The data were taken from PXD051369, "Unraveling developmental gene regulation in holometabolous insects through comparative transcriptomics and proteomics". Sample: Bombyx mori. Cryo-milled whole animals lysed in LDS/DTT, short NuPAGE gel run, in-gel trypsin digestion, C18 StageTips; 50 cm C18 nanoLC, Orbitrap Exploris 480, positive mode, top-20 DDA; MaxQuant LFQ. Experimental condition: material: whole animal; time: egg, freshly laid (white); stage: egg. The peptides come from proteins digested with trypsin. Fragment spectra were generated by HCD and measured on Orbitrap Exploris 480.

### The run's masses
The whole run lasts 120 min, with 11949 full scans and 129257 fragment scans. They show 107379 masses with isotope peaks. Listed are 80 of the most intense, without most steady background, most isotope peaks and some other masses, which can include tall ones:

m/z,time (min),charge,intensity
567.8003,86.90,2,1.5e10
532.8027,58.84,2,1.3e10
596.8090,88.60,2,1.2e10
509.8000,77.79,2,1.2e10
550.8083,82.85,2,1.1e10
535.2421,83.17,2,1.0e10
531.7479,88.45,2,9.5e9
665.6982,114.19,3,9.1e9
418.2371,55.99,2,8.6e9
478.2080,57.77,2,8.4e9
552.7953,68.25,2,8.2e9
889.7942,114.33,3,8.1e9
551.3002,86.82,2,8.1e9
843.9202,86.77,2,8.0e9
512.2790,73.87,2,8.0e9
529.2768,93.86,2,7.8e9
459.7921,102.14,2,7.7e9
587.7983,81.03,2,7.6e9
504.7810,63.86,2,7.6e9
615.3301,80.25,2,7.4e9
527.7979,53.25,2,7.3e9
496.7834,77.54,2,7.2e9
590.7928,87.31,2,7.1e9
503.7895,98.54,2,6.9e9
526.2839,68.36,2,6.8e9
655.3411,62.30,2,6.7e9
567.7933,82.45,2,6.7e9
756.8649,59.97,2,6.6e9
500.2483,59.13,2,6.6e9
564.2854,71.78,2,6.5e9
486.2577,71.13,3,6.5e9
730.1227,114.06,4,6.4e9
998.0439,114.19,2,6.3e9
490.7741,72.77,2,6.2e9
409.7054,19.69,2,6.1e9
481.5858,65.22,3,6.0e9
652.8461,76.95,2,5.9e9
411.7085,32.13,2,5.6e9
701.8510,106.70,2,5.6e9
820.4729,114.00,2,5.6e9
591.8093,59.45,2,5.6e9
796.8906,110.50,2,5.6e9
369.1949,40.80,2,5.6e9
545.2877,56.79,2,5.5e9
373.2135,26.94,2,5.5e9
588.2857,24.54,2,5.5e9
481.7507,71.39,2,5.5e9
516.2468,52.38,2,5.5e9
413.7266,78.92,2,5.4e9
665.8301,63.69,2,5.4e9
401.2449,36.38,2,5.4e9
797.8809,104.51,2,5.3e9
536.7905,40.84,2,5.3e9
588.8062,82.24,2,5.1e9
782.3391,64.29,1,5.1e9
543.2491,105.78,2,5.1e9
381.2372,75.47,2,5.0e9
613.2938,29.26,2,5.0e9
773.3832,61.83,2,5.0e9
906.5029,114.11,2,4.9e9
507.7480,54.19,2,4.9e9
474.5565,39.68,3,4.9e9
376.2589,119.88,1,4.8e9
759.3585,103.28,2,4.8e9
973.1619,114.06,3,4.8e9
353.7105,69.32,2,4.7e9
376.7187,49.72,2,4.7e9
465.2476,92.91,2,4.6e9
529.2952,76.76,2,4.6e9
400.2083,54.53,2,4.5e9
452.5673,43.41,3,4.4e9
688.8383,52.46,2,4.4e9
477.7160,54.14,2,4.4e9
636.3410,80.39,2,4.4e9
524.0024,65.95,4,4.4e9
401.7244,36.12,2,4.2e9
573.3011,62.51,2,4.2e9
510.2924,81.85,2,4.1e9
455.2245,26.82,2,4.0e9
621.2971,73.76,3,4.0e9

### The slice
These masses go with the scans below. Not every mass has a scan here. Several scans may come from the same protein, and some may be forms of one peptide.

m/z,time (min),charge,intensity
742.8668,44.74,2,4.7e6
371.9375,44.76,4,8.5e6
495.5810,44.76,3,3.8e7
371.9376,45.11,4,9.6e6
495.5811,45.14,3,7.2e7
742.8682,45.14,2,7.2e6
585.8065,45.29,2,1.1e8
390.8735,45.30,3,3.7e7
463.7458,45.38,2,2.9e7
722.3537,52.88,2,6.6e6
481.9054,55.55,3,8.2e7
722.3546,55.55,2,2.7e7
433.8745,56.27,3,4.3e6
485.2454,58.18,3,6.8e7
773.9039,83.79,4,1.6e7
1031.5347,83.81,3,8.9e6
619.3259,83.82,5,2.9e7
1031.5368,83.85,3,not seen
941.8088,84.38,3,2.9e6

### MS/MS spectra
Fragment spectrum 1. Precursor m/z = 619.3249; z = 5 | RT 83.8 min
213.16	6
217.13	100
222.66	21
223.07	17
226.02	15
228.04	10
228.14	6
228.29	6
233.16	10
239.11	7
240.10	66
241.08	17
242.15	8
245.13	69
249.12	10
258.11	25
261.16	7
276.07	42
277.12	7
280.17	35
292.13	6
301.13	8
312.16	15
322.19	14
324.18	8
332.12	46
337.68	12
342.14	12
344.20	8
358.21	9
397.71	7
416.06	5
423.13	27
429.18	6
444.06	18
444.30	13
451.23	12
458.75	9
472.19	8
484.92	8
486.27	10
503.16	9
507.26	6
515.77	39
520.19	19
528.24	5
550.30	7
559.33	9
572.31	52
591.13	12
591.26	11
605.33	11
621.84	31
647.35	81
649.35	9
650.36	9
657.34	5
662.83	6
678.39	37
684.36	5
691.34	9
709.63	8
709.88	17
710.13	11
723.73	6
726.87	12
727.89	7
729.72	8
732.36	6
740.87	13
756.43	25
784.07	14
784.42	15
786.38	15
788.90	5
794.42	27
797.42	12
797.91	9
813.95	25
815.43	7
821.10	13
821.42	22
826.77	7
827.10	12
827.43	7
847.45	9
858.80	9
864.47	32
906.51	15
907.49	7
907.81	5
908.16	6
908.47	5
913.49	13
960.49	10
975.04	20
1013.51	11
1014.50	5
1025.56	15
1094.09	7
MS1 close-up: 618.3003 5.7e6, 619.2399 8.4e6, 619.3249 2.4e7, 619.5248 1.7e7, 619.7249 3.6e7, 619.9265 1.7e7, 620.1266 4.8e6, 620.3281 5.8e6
What each peak is: 444.30 (y3); 222.66 (y3 2+); 559.33 (y4); 280.17 (y4 2+); 337.68 (y5 2+); 458.75 (y7 2+); 515.77 (y8 2+); 572.31 (y9 2+); 621.84 (y10 2+); 678.39 (y11 2+); 756.43 (y13 2+); 813.95 (y14 2+); 906.51 (y15 2+); 975.04 (y16 2+); 650.36 (y16 3+); 1025.56 (y17 2+); 1094.09 (y18 2+); 729.72 (y18 3+); 784.07 (y19 3+); 826.77 (y20 3+); 864.47 (y21 3+); 913.49 (y22 3+); 258.11 (b2); 657.34 (y5-NH3); 786.38 (y6-NH3); 1013.51 (y8-NH3); 507.26 (y8-NH3 2+); 240.10 (b2-H2O); 241.08 (b2-NH3); 358.21 (int PFL); 486.27 (int QPFL); 827.10 (y20 3+ isotope)
Ranked matches:
  EQPFLQYHTHK[Carbamidomethyl]DGVLVINIEDDRIR: 80%
  EQPFLQYHTH[Carbamidomethyl]KDGVLVINIEDDRIR: 10%
These differ only in where the modification sits.

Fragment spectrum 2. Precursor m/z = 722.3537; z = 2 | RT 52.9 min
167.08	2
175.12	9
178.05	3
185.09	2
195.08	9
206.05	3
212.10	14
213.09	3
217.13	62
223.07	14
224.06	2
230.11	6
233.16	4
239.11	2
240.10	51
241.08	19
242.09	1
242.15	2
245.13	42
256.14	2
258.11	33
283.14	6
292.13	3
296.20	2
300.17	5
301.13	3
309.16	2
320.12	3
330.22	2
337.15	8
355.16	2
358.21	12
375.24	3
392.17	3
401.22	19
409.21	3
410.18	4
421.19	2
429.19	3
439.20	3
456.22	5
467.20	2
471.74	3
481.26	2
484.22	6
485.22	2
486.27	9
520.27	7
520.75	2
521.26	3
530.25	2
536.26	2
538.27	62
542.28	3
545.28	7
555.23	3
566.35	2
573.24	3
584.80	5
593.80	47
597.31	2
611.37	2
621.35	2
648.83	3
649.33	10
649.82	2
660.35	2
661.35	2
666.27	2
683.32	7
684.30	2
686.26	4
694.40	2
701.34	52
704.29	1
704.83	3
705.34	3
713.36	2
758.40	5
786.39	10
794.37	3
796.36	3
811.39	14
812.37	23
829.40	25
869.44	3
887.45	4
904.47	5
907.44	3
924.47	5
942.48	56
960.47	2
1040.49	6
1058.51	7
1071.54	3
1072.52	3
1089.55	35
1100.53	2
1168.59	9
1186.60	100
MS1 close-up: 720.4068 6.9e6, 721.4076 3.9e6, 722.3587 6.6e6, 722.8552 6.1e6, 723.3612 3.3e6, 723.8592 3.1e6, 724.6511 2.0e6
What each peak is: 300.17 (y2); 401.22 (y3); 538.27 (y4); 701.34 (y5); 829.40 (y6); 942.48 (y7); 471.74 (y7 2+); 1089.55 (y8); 545.28 (y8 2+); 1186.60 (y9); 593.80 (y9 2+); 258.11 (b2); 355.16 (b3); 283.14 (y2-NH3); 520.27 (y4-H2O); 811.39 (y6-H2O); 812.37 (y6-NH3); 924.47 (y7-H2O); 1071.54 (y8-H2O); 1072.52 (y8-NH3); 1168.59 (y9-H2O); 584.80 (y9-H2O 2+); 648.83 (y10-H2O 2+); 240.10 (b2-H2O); 241.08 (b2-NH3); 337.15 (b3-H2O); 484.22 (b4-H2O); 597.31 (b5-H2O); 230.11 (a2); 217.13 (int PF-CO); 239.11 (int HT); 242.15 (int LQ); 245.13 (int PF); 292.13 (int QY); 301.13 (int YH); 358.21 (int PFL); 392.17 (int HTH[Oxidation]); 429.19 (int QYH); 486.27 (int QPFL); 542.28 (int LQYH); 555.23 (int YHTH[Oxidation]); 649.33 (int PFLQY); 786.39 (int PFLQYH); 242.09 (b2-NH3 isotope)
Ranked matches:
  EQPFLQYHTH[Oxidation]K: 65%

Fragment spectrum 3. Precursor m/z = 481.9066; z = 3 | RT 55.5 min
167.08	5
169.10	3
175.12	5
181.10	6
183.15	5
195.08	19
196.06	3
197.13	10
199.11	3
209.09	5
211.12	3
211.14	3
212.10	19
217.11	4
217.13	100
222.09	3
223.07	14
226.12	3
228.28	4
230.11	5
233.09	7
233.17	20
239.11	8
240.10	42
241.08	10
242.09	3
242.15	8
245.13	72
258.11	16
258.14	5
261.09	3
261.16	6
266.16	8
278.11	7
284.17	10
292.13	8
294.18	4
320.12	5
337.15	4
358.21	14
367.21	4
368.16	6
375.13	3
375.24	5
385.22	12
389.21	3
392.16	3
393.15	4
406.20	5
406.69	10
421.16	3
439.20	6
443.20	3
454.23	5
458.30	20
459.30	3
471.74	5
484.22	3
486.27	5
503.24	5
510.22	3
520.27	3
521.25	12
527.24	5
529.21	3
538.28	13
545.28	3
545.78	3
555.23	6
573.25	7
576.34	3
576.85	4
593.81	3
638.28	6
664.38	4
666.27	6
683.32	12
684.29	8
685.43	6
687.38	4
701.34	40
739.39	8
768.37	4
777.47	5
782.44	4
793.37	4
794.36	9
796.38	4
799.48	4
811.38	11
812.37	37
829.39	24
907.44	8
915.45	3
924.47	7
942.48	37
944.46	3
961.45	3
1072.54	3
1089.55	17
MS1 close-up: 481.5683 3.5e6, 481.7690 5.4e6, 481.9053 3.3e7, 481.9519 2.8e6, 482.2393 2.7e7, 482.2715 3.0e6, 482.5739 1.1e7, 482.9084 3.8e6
What each peak is: 284.17 (y2); 385.22 (y3); 538.28 (y4); 701.34 (y5); 829.39 (y6); 942.48 (y7); 471.74 (y7 2+); 1089.55 (y8); 545.28 (y8 2+); 593.81 (y9 2+); 258.11 (b2); 266.16 (y2-H2O); 367.21 (y3-H2O); 521.25 (y4-NH3); 683.32 (y5-H2O); 811.38 (y6-H2O); 812.37 (y6-NH3); 406.20 (y6-H2O 2+); 406.69 (y6-NH3 2+); 924.47 (y7-H2O); 240.10 (b2-H2O); 337.15 (b3-H2O); 484.22 (b4-H2O); 230.11 (a2); 358.21 (int PFL); 486.27 (int QPFL); 555.23 (int YH[Oxidation]TH); 545.78 (y8 2+ isotope)
Ranked matches:
  EQPFLQYH[Oxidation]THK: 90%

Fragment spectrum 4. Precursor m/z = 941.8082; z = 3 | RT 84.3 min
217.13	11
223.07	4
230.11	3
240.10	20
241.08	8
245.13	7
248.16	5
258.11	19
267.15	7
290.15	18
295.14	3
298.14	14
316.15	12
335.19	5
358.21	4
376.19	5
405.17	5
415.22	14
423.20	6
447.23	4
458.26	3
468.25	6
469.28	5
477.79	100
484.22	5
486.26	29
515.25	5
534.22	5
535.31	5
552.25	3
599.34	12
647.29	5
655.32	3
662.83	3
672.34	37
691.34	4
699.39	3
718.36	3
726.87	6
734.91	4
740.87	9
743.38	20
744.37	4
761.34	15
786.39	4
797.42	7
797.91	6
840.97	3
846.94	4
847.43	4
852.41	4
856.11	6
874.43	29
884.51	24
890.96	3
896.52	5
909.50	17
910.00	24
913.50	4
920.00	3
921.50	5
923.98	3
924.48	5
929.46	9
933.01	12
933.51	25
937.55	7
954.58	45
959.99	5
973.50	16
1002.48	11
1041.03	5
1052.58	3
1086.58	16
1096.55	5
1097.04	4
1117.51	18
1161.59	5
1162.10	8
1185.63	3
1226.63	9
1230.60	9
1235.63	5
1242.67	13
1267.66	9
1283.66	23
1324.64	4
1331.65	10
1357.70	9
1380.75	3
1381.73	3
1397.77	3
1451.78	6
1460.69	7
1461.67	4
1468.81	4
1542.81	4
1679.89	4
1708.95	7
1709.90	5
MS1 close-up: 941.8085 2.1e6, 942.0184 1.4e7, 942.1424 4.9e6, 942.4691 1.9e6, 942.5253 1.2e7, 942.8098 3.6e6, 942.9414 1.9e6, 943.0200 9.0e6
Relative to scan 3, this peptide measures about 1379.70 Da heavier. Recurring here: that scan's b2. Shifted by that mass, divided by the ion's charge: scan 3's y7 2+ to 1161.59 (y19 2+ here), y9 2+ to 1283.66 (y21 2+ here).
What each peak is: 290.15 (y2); 405.17 (y3); 534.22 (y4); 647.29 (y5); 761.34 (y6); 874.43 (y7); 973.50 (y8); 1086.58 (y9); 1185.63 (y10); 1242.67 (y11); 1357.70 (y12); 1542.81 (y13); 1679.89 (y14); 890.96 (y15 2+); 1041.03 (y17 2+); 1161.59 (y19 2+); 1283.66 (y21 2+); 856.11 (y21 3+); 258.11 (b2); 743.38 (b6); 1096.55 (y18-NH3 2+); 1226.63 (y20-NH3 2+); 240.10 (b2-H2O); 241.08 (b2-NH3); 484.22 (b4-H2O); 230.11 (a2); 358.21 (int PFL); 786.39 (int PFLQYH); 1162.10 (y19 2+ isotope)
Ranked matches:
  EQPFLQYHTHK[Carbamidomethyl]DGVLVINIEDDR: 85%
  EQPFLQYHTH[Carbamidomethyl]KDGVLVINIEDDR: 5%
These differ only in where the modification sits.

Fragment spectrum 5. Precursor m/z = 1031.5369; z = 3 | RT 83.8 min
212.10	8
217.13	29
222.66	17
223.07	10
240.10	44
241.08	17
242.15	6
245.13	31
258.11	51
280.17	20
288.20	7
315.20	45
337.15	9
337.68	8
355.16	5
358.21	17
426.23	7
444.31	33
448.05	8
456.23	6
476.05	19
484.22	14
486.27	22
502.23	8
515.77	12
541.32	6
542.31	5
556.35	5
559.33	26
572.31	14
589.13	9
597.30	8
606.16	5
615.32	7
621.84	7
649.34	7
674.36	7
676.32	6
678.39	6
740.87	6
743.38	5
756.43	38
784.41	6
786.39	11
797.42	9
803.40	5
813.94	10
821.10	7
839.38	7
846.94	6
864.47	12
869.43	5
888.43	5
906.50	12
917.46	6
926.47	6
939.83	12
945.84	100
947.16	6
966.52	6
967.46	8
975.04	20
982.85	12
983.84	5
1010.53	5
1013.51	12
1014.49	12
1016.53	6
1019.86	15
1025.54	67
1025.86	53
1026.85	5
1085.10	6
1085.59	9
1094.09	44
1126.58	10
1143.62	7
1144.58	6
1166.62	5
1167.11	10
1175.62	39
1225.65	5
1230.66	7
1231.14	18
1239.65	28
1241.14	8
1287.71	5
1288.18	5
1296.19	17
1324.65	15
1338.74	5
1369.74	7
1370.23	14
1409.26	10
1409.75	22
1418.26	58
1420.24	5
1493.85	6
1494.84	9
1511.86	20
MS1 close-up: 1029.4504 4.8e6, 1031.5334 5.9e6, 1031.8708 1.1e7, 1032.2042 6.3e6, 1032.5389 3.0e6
Compared with scan 4, this peptide measures about 269.19 Da heavier. The peaks in common include scan 4's b2 and b6. Moved by the same mass: scan 4's y2 to 559.33 (y4 here), y3 to 674.36 (y5 here), y4 to 803.40 (y6 here), y7 to 1143.62 (y9 here), y11 to 1511.86 (y13 here).
What each peak is: 288.20 (y2); 444.31 (y3); 222.66 (y3 2+); 559.33 (y4); 280.17 (y4 2+); 674.36 (y5); 337.68 (y5 2+); 803.40 (y6); 515.77 (y8 2+); 1143.62 (y9); 572.31 (y9 2+); 621.84 (y10 2+); 678.39 (y11 2+); 1511.86 (y13); 756.43 (y13 2+); 813.94 (y14 2+); 906.50 (y15 2+); 975.04 (y16 2+); 1094.09 (y18 2+); 1175.62 (y19 2+); 1239.65 (y20 2+); 1296.19 (y21 2+); 1369.74 (y22 2+); 1418.26 (y23 2+); 945.84 (y23 3+); 258.11 (b2); 355.16 (b3); 502.23 (b4); 615.32 (b5); 743.38 (b6); 869.43 (b14 2+); 541.32 (y4-H2O); 1013.51 (y8-NH3); 1126.58 (y9-NH3); 1225.65 (y10-NH3); 1338.74 (y11-NH3); 1493.85 (y13-H2O); 1494.84 (y13-NH3); 966.52 (y16-NH3 2+); 1085.10 (y18-H2O 2+); 1085.59 (y18-NH3 2+); 1166.62 (y19-H2O 2+); 1167.11 (y19-NH3 2+); 1231.14 (y20-NH3 2+); 1409.26 (y23-H2O 2+); 1409.75 (y23-NH3 2+); 240.10 (b2-H2O); 241.08 (b2-NH3); 337.15 (b3-H2O); 484.22 (b4-H2O); 597.30 (b5-H2O); 888.43 (b7-H2O); 917.46 (b15-NH3 2+); 1025.86 (precursor-NH3 3+); 217.13 (int PF-CO); 242.15 (int LQ); 245.13 (int PF); 358.21 (int PFL); 486.27 (int QPFL); 649.34 (int PFLQY); 786.39 (int PFLQYH); 1370.23 (y22 2+ isotope)
Ranked matches:
  EQPFLQYHTHK[Carbamidomethyl]DGVLVINIEDDRIR: 80%
  EQPFLQYHTH[Carbamidomethyl]KDGVLVINIEDDRIR: 10%
These differ only in where the modification sits.

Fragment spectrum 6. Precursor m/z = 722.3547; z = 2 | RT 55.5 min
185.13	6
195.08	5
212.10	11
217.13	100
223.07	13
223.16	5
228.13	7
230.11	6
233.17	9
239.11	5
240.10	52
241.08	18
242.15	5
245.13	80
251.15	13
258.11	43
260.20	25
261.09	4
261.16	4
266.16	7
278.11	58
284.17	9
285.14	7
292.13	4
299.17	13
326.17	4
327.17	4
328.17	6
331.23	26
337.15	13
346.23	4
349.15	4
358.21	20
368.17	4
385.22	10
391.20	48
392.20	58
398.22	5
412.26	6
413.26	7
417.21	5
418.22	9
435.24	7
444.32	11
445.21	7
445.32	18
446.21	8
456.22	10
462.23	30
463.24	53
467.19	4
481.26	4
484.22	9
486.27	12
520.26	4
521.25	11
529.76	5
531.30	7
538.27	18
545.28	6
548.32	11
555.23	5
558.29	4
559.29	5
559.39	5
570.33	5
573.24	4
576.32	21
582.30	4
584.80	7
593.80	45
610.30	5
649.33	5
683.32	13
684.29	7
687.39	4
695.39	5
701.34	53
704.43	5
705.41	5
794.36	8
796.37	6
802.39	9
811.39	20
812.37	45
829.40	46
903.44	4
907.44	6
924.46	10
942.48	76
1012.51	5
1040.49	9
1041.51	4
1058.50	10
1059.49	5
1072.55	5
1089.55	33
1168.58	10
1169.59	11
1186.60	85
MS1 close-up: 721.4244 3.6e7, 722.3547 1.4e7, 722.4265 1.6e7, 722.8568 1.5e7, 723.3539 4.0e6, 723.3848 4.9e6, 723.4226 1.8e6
The same neutral mass as scan 3, in a different charge state and at about the same time. Shared peaks include that scan's y3, y4, y5, y6, y7, y8, y8 2+ and y9 2+.
What each peak is: 284.17 (y2); 385.22 (y3); 538.27 (y4); 701.34 (y5); 829.40 (y6); 942.48 (y7); 1089.55 (y8); 545.28 (y8 2+); 1186.60 (y9); 593.80 (y9 2+); 258.11 (b2); 1059.49 (b8); 266.16 (y2-H2O); 520.26 (y4-H2O); 521.25 (y4-NH3); 683.32 (y5-H2O); 811.39 (y6-H2O); 812.37 (y6-NH3); 924.46 (y7-H2O); 1168.58 (y9-H2O); 584.80 (y9-H2O 2+); 240.10 (b2-H2O); 241.08 (b2-NH3); 337.15 (b3-H2O); 484.22 (b4-H2O); 230.11 (a2); 327.17 (a3); 217.13 (int PF-CO); 233.17 (int FL-CO); 239.11 (int TH); 242.15 (int LQ); 245.13 (int PF); 261.16 (int FL); 292.13 (int QY); 358.21 (int PFL); 486.27 (int QPFL); 555.23 (int YH[Oxidation]TH); 649.33 (int PFLQY); 802.39 (int PFLQYH[Oxidation]); 1169.59 (y9-H2O isotope)
Ranked matches:
  EQPFLQYH[Oxidation]THK: 90%

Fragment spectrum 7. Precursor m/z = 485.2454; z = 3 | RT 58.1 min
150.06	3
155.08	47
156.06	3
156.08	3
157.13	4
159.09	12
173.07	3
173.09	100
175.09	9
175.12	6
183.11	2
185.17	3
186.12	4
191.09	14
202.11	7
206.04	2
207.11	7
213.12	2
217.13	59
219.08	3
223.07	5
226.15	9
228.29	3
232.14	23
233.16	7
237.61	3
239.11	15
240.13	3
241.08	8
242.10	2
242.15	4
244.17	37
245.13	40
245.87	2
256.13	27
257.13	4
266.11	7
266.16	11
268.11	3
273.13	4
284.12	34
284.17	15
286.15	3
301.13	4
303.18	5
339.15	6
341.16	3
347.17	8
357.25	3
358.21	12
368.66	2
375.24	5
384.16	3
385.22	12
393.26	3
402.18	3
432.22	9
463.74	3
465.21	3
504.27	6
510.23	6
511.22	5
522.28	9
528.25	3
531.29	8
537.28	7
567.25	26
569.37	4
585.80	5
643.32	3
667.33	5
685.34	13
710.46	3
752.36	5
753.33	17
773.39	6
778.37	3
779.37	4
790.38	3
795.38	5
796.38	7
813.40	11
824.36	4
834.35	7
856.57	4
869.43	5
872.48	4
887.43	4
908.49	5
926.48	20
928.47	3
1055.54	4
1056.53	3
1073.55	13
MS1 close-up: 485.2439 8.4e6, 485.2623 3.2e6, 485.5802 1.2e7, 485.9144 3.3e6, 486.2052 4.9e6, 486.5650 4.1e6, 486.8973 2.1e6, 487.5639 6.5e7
What each peak is: 284.17 (y2); 385.22 (y3); 522.28 (y4); 685.34 (y5); 813.40 (y6); 926.48 (y7); 463.74 (y7 2+); 1073.55 (y8); 537.28 (y8 2+); 585.80 (y9 2+); 156.06 (b1); 284.12 (b2); 528.25 (b4); 266.16 (y2-H2O); 504.27 (y4-H2O); 667.33 (y5-H2O); 795.38 (y6-H2O); 796.38 (y6-NH3); 1055.54 (y8-H2O); 1056.53 (y8-NH3); 266.11 (b2-H2O); 510.23 (b4-H2O); 511.22 (b4-NH3); 752.36 (b6-NH3); 256.13 (a2); 358.21 (int PFL); 402.18 (int YHT)
Ranked matches:
  [Delta:H(2)C(2)]-EQPFLQYHTHK: 80%

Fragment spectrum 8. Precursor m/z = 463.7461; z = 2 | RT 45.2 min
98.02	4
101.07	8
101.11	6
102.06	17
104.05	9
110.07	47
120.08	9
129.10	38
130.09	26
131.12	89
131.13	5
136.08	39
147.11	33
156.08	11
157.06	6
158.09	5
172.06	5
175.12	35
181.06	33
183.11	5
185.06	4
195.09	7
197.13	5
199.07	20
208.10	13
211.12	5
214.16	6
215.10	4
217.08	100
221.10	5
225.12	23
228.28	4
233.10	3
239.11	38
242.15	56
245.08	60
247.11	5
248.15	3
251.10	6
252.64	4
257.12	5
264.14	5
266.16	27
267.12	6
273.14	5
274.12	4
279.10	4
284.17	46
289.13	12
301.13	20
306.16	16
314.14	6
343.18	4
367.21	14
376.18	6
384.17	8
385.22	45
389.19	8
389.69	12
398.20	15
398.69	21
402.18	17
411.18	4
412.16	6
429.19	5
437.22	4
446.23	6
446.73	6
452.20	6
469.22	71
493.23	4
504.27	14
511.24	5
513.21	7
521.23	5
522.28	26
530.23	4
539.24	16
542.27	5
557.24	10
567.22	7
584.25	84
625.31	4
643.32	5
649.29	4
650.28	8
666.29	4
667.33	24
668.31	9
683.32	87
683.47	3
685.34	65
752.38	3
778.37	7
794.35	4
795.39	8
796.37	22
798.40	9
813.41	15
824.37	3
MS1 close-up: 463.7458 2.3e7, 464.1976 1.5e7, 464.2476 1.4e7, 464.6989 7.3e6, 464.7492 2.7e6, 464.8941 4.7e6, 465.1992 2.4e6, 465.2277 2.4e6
Compared with scan 6, the neutral mass is about 517.22 Da lighter. The peaks in common include scan 6's y2 and y3. Moved by the same mass: that scan's b8 to 542.27 (b4 here).
What each peak is: 147.11 (y1); 284.17 (y2); 385.22 (y3); 522.28 (y4); 685.34 (y5); 343.18 (y5 2+); 813.41 (y6); 242.15 (b2); 542.27 (b4); 643.32 (b5); 129.10 (y1-H2O); 130.09 (y1-NH3); 266.16 (y2-H2O); 367.21 (y3-H2O); 504.27 (y4-H2O); 252.64 (y4-H2O 2+); 667.33 (y5-H2O); 668.31 (y5-NH3); 795.39 (y6-H2O); 796.37 (y6-NH3); 398.20 (y6-H2O 2+); 398.69 (y6-NH3 2+); 225.12 (b2-NH3); 625.31 (b5-H2O); 214.16 (a2); 376.18 (int HTH); 384.17 (int YHT-H2O); 402.18 (int YHT); 429.19 (int QYH); 530.23 (int QYHT); 539.24 (int YHTH); 101.07 (imm Q); 101.11 (imm K); 110.07 (imm H); 136.08 (imm Y)
Ranked matches:
  LQYHTHK: 99%

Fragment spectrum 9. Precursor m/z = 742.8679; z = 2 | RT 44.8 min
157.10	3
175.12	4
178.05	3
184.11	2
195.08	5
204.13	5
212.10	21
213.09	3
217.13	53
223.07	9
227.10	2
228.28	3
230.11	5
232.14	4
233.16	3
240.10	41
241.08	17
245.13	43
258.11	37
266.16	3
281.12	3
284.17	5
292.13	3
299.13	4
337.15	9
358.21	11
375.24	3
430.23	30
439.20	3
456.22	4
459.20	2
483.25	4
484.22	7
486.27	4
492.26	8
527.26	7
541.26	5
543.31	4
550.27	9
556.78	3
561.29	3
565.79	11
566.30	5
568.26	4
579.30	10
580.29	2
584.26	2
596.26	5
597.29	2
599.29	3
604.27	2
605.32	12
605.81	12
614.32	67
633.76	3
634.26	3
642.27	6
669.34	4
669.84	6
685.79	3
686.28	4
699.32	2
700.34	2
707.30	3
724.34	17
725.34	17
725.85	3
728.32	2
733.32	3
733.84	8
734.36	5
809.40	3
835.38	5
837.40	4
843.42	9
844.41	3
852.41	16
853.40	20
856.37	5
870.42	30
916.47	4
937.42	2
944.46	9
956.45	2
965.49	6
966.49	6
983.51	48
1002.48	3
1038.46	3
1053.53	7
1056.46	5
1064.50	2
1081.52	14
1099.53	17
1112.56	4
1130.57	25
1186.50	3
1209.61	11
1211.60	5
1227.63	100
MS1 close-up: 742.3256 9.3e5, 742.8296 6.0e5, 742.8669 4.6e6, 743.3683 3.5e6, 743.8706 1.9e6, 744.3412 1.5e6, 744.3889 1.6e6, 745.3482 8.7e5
Compared with scan 3, the neutral mass is about 41.02 Da heavier. Recurring here: that scan's b2 and y2. Shifted by that mass, divided by the ion's charge: that scan's y4 to 579.30, y6 to 870.42, y7 to 983.51, y7 2+ to 492.26, y8 to 1130.57.
What each peak is: 284.17 (y2); 579.30 (y4); 870.42 (y6); 983.51 (y7); 492.26 (y7 2+); 1130.57 (y8); 565.79 (y8 2+); 1227.63 (y9); 614.32 (y9 2+); 258.11 (b2); 266.16 (y2-H2O); 561.29 (y4-H2O); 725.34 (y5-NH3); 852.41 (y6-H2O); 853.40 (y6-NH3); 965.49 (y7-H2O); 966.49 (y7-NH3); 483.25 (y7-H2O 2+); 1112.56 (y8-H2O); 556.78 (y8-H2O 2+); 1209.61 (y9-H2O); 605.32 (y9-H2O 2+); 605.81 (y9-NH3 2+); 669.34 (y10-H2O 2+); 669.84 (y10-NH3 2+); 240.10 (b2-H2O); 241.08 (b2-NH3); 337.15 (b3-H2O); 484.22 (b4-H2O); 230.11 (a2); 734.36 (precursor-NH3 2+); 217.13 (int PF-CO); 245.13 (int PF); 292.13 (int QY); 358.21 (int PFL); 459.20 (int YH[Carbamidomethyl]T); 486.27 (int QPFL); 596.26 (int YH[Carbamidomethyl]TH); 843.42 (int PFLQYH[Carbamidomethyl])
Ranked matches:
  EQPFLQYH[Carbamidomethyl]THK: 70%

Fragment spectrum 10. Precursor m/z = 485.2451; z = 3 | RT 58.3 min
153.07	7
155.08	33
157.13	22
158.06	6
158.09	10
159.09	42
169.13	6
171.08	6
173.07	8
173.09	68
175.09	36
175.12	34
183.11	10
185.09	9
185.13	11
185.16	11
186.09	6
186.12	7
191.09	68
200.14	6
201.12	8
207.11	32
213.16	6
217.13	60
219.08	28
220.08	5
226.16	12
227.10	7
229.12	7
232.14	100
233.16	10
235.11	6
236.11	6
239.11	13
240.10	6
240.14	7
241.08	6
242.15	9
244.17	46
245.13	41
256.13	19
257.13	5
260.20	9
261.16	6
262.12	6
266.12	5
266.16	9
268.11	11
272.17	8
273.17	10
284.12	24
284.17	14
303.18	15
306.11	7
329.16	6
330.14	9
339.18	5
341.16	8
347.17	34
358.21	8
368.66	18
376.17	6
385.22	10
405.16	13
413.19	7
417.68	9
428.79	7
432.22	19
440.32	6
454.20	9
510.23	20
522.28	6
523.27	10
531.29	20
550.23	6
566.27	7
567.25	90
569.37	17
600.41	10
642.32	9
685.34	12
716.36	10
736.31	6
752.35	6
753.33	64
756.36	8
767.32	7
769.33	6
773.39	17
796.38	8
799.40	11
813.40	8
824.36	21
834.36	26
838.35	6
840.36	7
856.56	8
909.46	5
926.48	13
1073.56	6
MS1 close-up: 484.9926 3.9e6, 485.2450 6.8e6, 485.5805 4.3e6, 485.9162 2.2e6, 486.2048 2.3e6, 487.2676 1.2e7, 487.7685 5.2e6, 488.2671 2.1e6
What each peak is: 284.17 (y2); 385.22 (y3); 522.28 (y4); 685.34 (y5); 813.40 (y6); 926.48 (y7); 1073.56 (y8); 284.12 (b2); 796.38 (y6-NH3); 909.46 (y7-NH3); 266.12 (b2-H2O); 510.23 (b4-H2O); 752.35 (b6-NH3); 256.13 (a2)
Ranked matches:
  [Delta:H(2)C(2)]-EQPFLQYHTHK: 30%

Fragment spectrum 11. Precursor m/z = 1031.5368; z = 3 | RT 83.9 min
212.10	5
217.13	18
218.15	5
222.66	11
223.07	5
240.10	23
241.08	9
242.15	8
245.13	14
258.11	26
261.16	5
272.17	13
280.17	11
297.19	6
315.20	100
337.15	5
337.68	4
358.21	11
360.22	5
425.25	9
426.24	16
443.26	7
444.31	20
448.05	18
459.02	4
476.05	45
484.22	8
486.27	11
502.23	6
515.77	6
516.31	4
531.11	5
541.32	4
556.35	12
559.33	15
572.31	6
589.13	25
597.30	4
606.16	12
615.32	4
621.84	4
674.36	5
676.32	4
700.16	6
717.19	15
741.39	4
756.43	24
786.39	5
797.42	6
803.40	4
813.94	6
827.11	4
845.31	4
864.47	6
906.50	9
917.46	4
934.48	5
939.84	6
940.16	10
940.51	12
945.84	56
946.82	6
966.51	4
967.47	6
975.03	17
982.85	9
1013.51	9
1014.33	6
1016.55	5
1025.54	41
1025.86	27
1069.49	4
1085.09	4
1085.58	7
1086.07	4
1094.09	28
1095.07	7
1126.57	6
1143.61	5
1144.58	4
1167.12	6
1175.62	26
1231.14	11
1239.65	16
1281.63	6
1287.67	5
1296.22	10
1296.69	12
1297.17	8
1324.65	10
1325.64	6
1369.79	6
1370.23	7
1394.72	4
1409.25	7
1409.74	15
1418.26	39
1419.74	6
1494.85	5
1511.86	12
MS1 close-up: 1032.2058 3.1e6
Against scan 4, the neutral mass is about 269.19 Da heavier. Shared peaks include that scan's b2. Shifted by that mass: scan 4's y2 to 559.33 (y4 here), y3 to 674.36 (y5 here), y4 to 803.40 (y6 here), y7 to 1143.61 (y9 here), y11 to 1511.86 (y13 here).
What each peak is: 444.31 (y3); 222.66 (y3 2+); 559.33 (y4); 280.17 (y4 2+); 674.36 (y5); 337.68 (y5 2+); 803.40 (y6); 515.77 (y8 2+); 1143.61 (y9); 572.31 (y9 2+); 621.84 (y10 2+); 1511.86 (y13); 756.43 (y13 2+); 813.94 (y14 2+); 906.50 (y15 2+); 975.03 (y16 2+); 1025.54 (y17 2+); 1094.09 (y18 2+); 1175.62 (y19 2+); 1239.65 (y20 2+); 1418.26 (y23 2+); 945.84 (y23 3+); 258.11 (b2); 502.23 (b4); 615.32 (b5); 541.32 (y4-H2O); 1013.51 (y8-NH3); 1126.57 (y9-NH3); 1494.85 (y13-NH3); 1016.55 (y17-H2O 2+); 1085.09 (y18-H2O 2+); 1085.58 (y18-NH3 2+); 1167.12 (y19-NH3 2+); 1231.14 (y20-NH3 2+); 1287.67 (y21-NH3 2+); 1409.25 (y23-H2O 2+); 1409.74 (y23-NH3 2+); 240.10 (b2-H2O); 241.08 (b2-NH3); 337.15 (b3-H2O); 484.22 (b4-H2O); 597.30 (b5-H2O); 917.46 (b15-NH3 2+); 966.51 (b16-H2O 2+); 1025.86 (precursor-NH3 3+); 217.13 (int PF-CO); 242.15 (int LQ); 245.13 (int PF); 358.21 (int PFL); 486.27 (int QPFL); 786.39 (int PFLQYH)
Ranked matches:
  EQPFLQYHTHK[Carbamidomethyl]DGVLVINIEDDRIR: 85%
  EQPFLQYHTH[Carbamidomethyl]KDGVLVINIEDDRIR: 5%
These differ only in where the modification sits.

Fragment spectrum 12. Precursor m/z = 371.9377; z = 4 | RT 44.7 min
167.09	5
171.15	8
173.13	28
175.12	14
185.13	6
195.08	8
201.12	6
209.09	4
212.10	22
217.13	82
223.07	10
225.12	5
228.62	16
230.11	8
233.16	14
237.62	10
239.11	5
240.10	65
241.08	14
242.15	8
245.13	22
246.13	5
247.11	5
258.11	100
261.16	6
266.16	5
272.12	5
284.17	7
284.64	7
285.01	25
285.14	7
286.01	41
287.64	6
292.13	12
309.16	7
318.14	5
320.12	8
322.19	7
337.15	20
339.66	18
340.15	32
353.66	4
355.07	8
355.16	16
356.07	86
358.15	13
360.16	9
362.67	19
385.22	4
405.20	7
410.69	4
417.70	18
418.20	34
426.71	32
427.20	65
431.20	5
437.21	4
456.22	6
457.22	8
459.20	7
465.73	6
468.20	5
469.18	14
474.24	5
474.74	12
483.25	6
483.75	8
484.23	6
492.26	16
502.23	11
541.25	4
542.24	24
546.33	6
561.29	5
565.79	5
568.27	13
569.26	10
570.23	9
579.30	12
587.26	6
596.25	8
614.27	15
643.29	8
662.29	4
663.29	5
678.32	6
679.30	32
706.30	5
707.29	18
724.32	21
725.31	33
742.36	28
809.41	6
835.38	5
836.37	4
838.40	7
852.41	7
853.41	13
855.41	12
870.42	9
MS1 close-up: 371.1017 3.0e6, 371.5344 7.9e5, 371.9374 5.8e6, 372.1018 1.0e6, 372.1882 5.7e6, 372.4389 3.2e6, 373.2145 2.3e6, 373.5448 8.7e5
Against scan 3, the neutral mass is about 41.02 Da heavier. Recurring here: scan 3's b2, y2 and y3. Moved by the same mass, divided by the ion's charge: that scan's y4 to 579.30, y5 to 742.36, y6 to 870.42, y7 2+ to 492.26, y8 2+ to 565.79.
What each peak is: 284.17 (y2); 385.22 (y3); 579.30 (y4); 742.36 (y5); 870.42 (y6); 492.26 (y7 2+); 565.79 (y8 2+); 258.11 (b2); 355.16 (b3); 502.23 (b4); 266.16 (y2-H2O); 561.29 (y4-H2O); 852.41 (y6-H2O); 853.41 (y6-NH3); 426.71 (y6-H2O 2+); 427.20 (y6-NH3 2+); 483.25 (y7-H2O 2+); 483.75 (y7-NH3 2+); 240.10 (b2-H2O); 241.08 (b2-NH3); 337.15 (b3-H2O); 484.23 (b4-H2O); 230.11 (a2); 459.20 (int YH[Carbamidomethyl]T); 587.26 (int QYH[Carbamidomethyl]T); 596.25 (int YH[Carbamidomethyl]TH)
Ranked matches:
  EQPFLQYH[Carbamidomethyl]THK: 90%

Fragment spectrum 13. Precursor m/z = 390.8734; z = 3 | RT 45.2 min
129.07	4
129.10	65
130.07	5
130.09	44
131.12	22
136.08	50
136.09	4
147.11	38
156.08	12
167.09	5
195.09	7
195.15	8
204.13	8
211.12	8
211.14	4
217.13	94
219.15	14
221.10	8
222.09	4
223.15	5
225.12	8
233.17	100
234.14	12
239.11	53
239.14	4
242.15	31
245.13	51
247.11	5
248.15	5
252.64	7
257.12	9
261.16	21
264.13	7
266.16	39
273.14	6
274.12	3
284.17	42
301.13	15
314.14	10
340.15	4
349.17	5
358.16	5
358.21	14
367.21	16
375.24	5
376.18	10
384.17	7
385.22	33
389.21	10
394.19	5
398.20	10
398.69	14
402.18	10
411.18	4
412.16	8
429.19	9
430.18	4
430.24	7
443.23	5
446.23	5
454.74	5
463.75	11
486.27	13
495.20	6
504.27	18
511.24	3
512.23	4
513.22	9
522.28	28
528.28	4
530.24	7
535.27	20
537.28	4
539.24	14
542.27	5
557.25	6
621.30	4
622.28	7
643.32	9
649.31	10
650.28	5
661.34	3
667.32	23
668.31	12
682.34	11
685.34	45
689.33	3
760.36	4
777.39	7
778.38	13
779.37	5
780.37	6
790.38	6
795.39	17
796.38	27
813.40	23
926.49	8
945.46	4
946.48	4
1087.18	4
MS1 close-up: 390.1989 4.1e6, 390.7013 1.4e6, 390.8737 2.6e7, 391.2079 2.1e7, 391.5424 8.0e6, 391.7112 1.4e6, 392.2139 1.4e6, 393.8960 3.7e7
Against scan 8, the neutral mass is about 244.12 Da heavier. The peaks in common include scan 8's y1, y2, y3, y4, y5 and y6. Moved by the same mass: scan 8's b2 to 486.27 (b4 here).
What each peak is: 147.11 (y1); 284.17 (y2); 385.22 (y3); 522.28 (y4); 685.34 (y5); 813.40 (y6); 926.49 (y7); 463.75 (y7 2+); 537.28 (y8 2+); 245.13 (b2); 358.21 (b3); 486.27 (b4); 129.10 (y1-H2O); 130.09 (y1-NH3); 266.16 (y2-H2O); 367.21 (y3-H2O); 504.27 (y4-H2O); 252.64 (y4-H2O 2+); 795.39 (y6-H2O); 398.20 (y6-H2O 2+); 398.69 (y6-NH3 2+); 454.74 (y7-H2O 2+); 528.28 (y8-H2O 2+); 217.13 (a2); 211.12 (int HT-CO); 221.10 (int HT-H2O); 233.17 (int FL-CO); 239.11 (int HT); 242.15 (int LQ); 261.16 (int FL); 273.14 (int YH-CO); 301.13 (int YH); 358.16 (int HTH-H2O); 376.18 (int HTH); 384.17 (int YHT-H2O); 402.18 (int YHT); 429.19 (int QYH); 530.24 (int QYHT); 542.27 (int LQYH); 136.08 (imm Y)
Ranked matches:
  PFLQYHTHK: 99%

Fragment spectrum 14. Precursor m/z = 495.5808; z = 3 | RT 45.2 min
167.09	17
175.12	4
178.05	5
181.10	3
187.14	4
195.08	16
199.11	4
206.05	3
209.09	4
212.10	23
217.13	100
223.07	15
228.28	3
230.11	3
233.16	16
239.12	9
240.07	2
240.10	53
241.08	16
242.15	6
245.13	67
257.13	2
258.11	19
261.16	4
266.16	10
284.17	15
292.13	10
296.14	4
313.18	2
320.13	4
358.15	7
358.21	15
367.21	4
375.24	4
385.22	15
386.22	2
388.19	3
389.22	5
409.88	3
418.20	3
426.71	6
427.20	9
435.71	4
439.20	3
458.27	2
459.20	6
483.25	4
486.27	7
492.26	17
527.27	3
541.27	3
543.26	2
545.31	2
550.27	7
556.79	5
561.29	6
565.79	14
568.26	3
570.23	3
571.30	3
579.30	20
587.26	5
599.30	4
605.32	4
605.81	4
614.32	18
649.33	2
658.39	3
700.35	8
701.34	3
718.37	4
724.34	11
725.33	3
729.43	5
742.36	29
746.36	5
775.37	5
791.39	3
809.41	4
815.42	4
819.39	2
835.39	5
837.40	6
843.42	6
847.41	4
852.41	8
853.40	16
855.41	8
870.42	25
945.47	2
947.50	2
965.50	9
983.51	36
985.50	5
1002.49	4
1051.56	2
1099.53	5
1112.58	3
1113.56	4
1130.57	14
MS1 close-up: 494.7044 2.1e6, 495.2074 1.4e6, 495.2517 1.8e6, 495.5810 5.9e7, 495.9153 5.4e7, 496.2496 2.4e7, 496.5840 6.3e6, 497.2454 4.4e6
Same neutral mass as scan 12, at another charge and at about the same time. The peaks in common include that scan's b2, y2, y3, y4, y5, y6, y7 2+ and y8 2+.
What each peak is: 284.17 (y2); 385.22 (y3); 579.30 (y4); 742.36 (y5); 870.42 (y6); 435.71 (y6 2+); 983.51 (y7); 492.26 (y7 2+); 1130.57 (y8); 565.79 (y8 2+); 614.32 (y9 2+); 258.11 (b2); 266.16 (y2-H2O); 367.21 (y3-H2O); 561.29 (y4-H2O); 725.33 (y5-NH3); 852.41 (y6-H2O); 853.40 (y6-NH3); 426.71 (y6-H2O 2+); 427.20 (y6-NH3 2+); 965.50 (y7-H2O); 483.25 (y7-H2O 2+); 556.79 (y8-H2O 2+); 605.32 (y9-H2O 2+); 240.10 (b2-H2O); 241.08 (b2-NH3); 230.11 (a2); 217.13 (int PF-CO); 233.16 (int FL-CO); 239.12 (int TH); 242.15 (int LQ); 245.13 (int PF); 261.16 (int FL); 292.13 (int QY); 296.14 (int H[Carbamidomethyl]T); 358.15 (int YH[Carbamidomethyl]); 358.21 (int PFL); 389.22 (int FLQ); 459.20 (int YH[Carbamidomethyl]T); 486.27 (int QPFL); 587.26 (int QYH[Carbamidomethyl]T); 599.30 (int LQYH[Carbamidomethyl]); 649.33 (int PFLQY); 843.42 (int PFLQYH[Carbamidomethyl]); 605.81 (y9-H2O 2+ isotope)
Ranked matches:
  EQPFLQYH[Carbamidomethyl]THK: 90%

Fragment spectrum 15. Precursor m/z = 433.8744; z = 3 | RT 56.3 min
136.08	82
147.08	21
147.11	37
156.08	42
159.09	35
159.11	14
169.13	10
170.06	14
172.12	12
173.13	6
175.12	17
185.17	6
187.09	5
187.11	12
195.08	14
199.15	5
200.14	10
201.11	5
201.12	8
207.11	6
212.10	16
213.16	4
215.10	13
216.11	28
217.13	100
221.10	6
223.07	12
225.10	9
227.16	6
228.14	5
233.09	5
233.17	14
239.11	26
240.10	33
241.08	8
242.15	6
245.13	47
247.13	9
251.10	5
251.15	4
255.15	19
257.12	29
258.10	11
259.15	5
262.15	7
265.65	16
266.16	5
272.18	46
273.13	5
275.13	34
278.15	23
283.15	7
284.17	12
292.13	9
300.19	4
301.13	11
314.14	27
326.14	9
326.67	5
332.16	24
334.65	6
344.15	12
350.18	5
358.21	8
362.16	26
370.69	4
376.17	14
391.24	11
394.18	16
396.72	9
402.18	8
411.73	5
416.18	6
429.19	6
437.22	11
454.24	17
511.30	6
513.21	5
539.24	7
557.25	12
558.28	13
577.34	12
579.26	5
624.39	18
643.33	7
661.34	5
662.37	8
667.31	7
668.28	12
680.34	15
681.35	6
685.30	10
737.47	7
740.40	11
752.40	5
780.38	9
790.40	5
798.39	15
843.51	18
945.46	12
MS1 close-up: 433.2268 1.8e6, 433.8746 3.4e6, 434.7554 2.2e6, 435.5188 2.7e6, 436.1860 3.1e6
Compared with scan 14, this peptide measures about 185.12 Da lighter. Moved by the same mass: that scan's y4 to 394.18 (y3 here), y5 to 557.25 (y4 here), y6 to 685.30 (y5 here), y7 to 798.39 (y6 here), y8 to 945.46 (y7 here).
What each peak is: 156.08 (y1); 257.12 (y2); 394.18 (y3); 557.25 (y4); 685.30 (y5); 798.39 (y6); 945.46 (y7); 239.11 (y2-H2O); 376.17 (y3-H2O); 539.24 (y4-H2O); 668.28 (y5-NH3); 334.65 (y5-NH3 2+); 780.38 (y6-H2O); 240.10 (b2-H2O); 241.08 (b2-NH3); 358.21 (int PFL); 402.18 (int YHT); 136.08 (imm Y)
Ranked matches:
  EQPFLQYHTH: 99%

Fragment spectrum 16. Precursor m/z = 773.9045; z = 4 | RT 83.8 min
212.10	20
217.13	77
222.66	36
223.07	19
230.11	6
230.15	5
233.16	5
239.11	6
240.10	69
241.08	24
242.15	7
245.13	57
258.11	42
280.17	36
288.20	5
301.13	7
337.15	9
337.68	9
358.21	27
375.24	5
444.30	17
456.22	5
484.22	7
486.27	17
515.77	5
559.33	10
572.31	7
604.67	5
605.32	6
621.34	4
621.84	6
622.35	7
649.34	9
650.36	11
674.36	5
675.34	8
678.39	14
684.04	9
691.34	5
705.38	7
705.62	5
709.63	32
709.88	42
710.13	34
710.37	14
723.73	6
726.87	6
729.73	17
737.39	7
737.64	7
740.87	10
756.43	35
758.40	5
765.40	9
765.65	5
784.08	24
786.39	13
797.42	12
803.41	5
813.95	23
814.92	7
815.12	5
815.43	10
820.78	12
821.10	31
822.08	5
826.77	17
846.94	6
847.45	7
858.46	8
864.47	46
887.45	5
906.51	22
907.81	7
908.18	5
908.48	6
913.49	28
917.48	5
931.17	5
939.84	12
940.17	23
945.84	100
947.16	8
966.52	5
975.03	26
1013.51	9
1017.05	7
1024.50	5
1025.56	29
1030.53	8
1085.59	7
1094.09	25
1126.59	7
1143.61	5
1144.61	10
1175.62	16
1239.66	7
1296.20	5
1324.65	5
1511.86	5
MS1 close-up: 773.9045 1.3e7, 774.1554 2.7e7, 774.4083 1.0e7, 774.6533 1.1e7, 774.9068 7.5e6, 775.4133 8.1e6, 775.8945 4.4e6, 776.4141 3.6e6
The same neutral mass as scan 11, at another charge and at about the same time. Shared peaks include that scan's y14 2+, y15 2+, y16 2+, y17 2+, y18 2+, y19 2+, y20 2+ and y23 3+.
What each peak is: 288.20 (y2); 444.30 (y3); 222.66 (y3 2+); 559.33 (y4); 280.17 (y4 2+); 674.36 (y5); 337.68 (y5 2+); 803.41 (y6); 1030.53 (y8); 515.77 (y8 2+); 1143.61 (y9); 572.31 (y9 2+); 621.84 (y10 2+); 678.39 (y11 2+); 1511.86 (y13); 756.43 (y13 2+); 813.95 (y14 2+); 906.51 (y15 2+); 604.67 (y15 3+); 975.03 (y16 2+); 650.36 (y16 3+); 1025.56 (y17 2+); 684.04 (y17 3+); 1094.09 (y18 2+); 729.73 (y18 3+); 1175.62 (y19 2+); 784.08 (y19 3+); 1239.66 (y20 2+); 826.77 (y20 3+); 1296.20 (y21 2+); 864.47 (y21 3+); 913.49 (y22 3+); 945.84 (y23 3+); 709.63 (y23 4+); 258.11 (b2); 1013.51 (y8-NH3); 1126.59 (y9-NH3); 966.52 (y16-NH3 2+); 1017.05 (y17-NH3 2+); 1085.59 (y18-NH3 2+); 240.10 (b2-H2O); 241.08 (b2-NH3); 337.15 (b3-H2O); 484.22 (b4-H2O); 230.11 (a2); 217.13 (int PF-CO); 239.11 (int HT); 242.15 (int LQ); 245.13 (int PF); 301.13 (int YH); 358.21 (int PFL); 486.27 (int QPFL); 649.34 (int PFLQY); 622.35 (y10 2+ isotope); 709.88 (y23 4+ isotope); 710.13 (y23 4+ 2nd isotope)
Ranked matches:
  EQPFLQYHTHK[Carbamidomethyl]DGVLVINIEDDRIR: 85%

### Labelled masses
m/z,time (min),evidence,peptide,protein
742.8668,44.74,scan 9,EQPFLQYH[Carbamidomethyl]THK (uncertain),"VG, if the peptide is right"
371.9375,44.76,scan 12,EQPFLQYH[Carbamidomethyl]THK,VG
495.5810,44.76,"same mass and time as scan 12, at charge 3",EQPFLQYH[Carbamidomethyl]THK,VG
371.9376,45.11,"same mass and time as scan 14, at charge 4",EQPFLQYH[Carbamidomethyl]THK,VG
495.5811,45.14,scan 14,EQPFLQYH[Carbamidomethyl]THK,VG
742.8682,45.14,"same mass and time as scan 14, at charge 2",EQPFLQYH[Carbamidomethyl]THK,VG
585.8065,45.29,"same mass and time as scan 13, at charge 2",PFLQYHTHK,VG
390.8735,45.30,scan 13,PFLQYHTHK,VG
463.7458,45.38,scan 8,LQYHTHK,VG
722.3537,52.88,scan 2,EQPFLQYHTH[Oxidation]K (uncertain),"VG, if the peptide is right"
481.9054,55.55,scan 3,EQPFLQYH[Oxidation]THK,VG
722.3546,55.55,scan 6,EQPFLQYH[Oxidation]THK,VG
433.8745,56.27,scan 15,EQPFLQYHTH,VG
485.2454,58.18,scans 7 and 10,[Delta:H(2)C(2)]-EQPFLQYHTHK (uncertain),"VG, if the peptide is right"
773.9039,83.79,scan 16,EQPFLQYHTHK[Carbamidomethyl]DGVLVINIEDDRIR,VG
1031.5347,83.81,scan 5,EQPFLQYHTHK[Carbamidomethyl]DGVLVINIEDDRIR (site uncertain),VG
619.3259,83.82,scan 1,EQPFLQYHTHK[Carbamidomethyl]DGVLVINIEDDRIR (site uncertain),VG
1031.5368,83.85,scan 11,EQPFLQYHTHK[Carbamidomethyl]DGVLVINIEDDRIR (site uncertain),VG
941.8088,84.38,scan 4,EQPFLQYHTHK[Carbamidomethyl]DGVLVINIEDDR (site uncertain),VG

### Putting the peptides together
- Scans 1, 3, 4, 5, 6, 8, 11, 12, 13, 14, 15 and 16: 6 peptides of Vitellogenin (VG, Q27309). These scans cover residues 1555-1579 of its 1782 residues. Scans 2, 7, 9 and 10 may belong here too.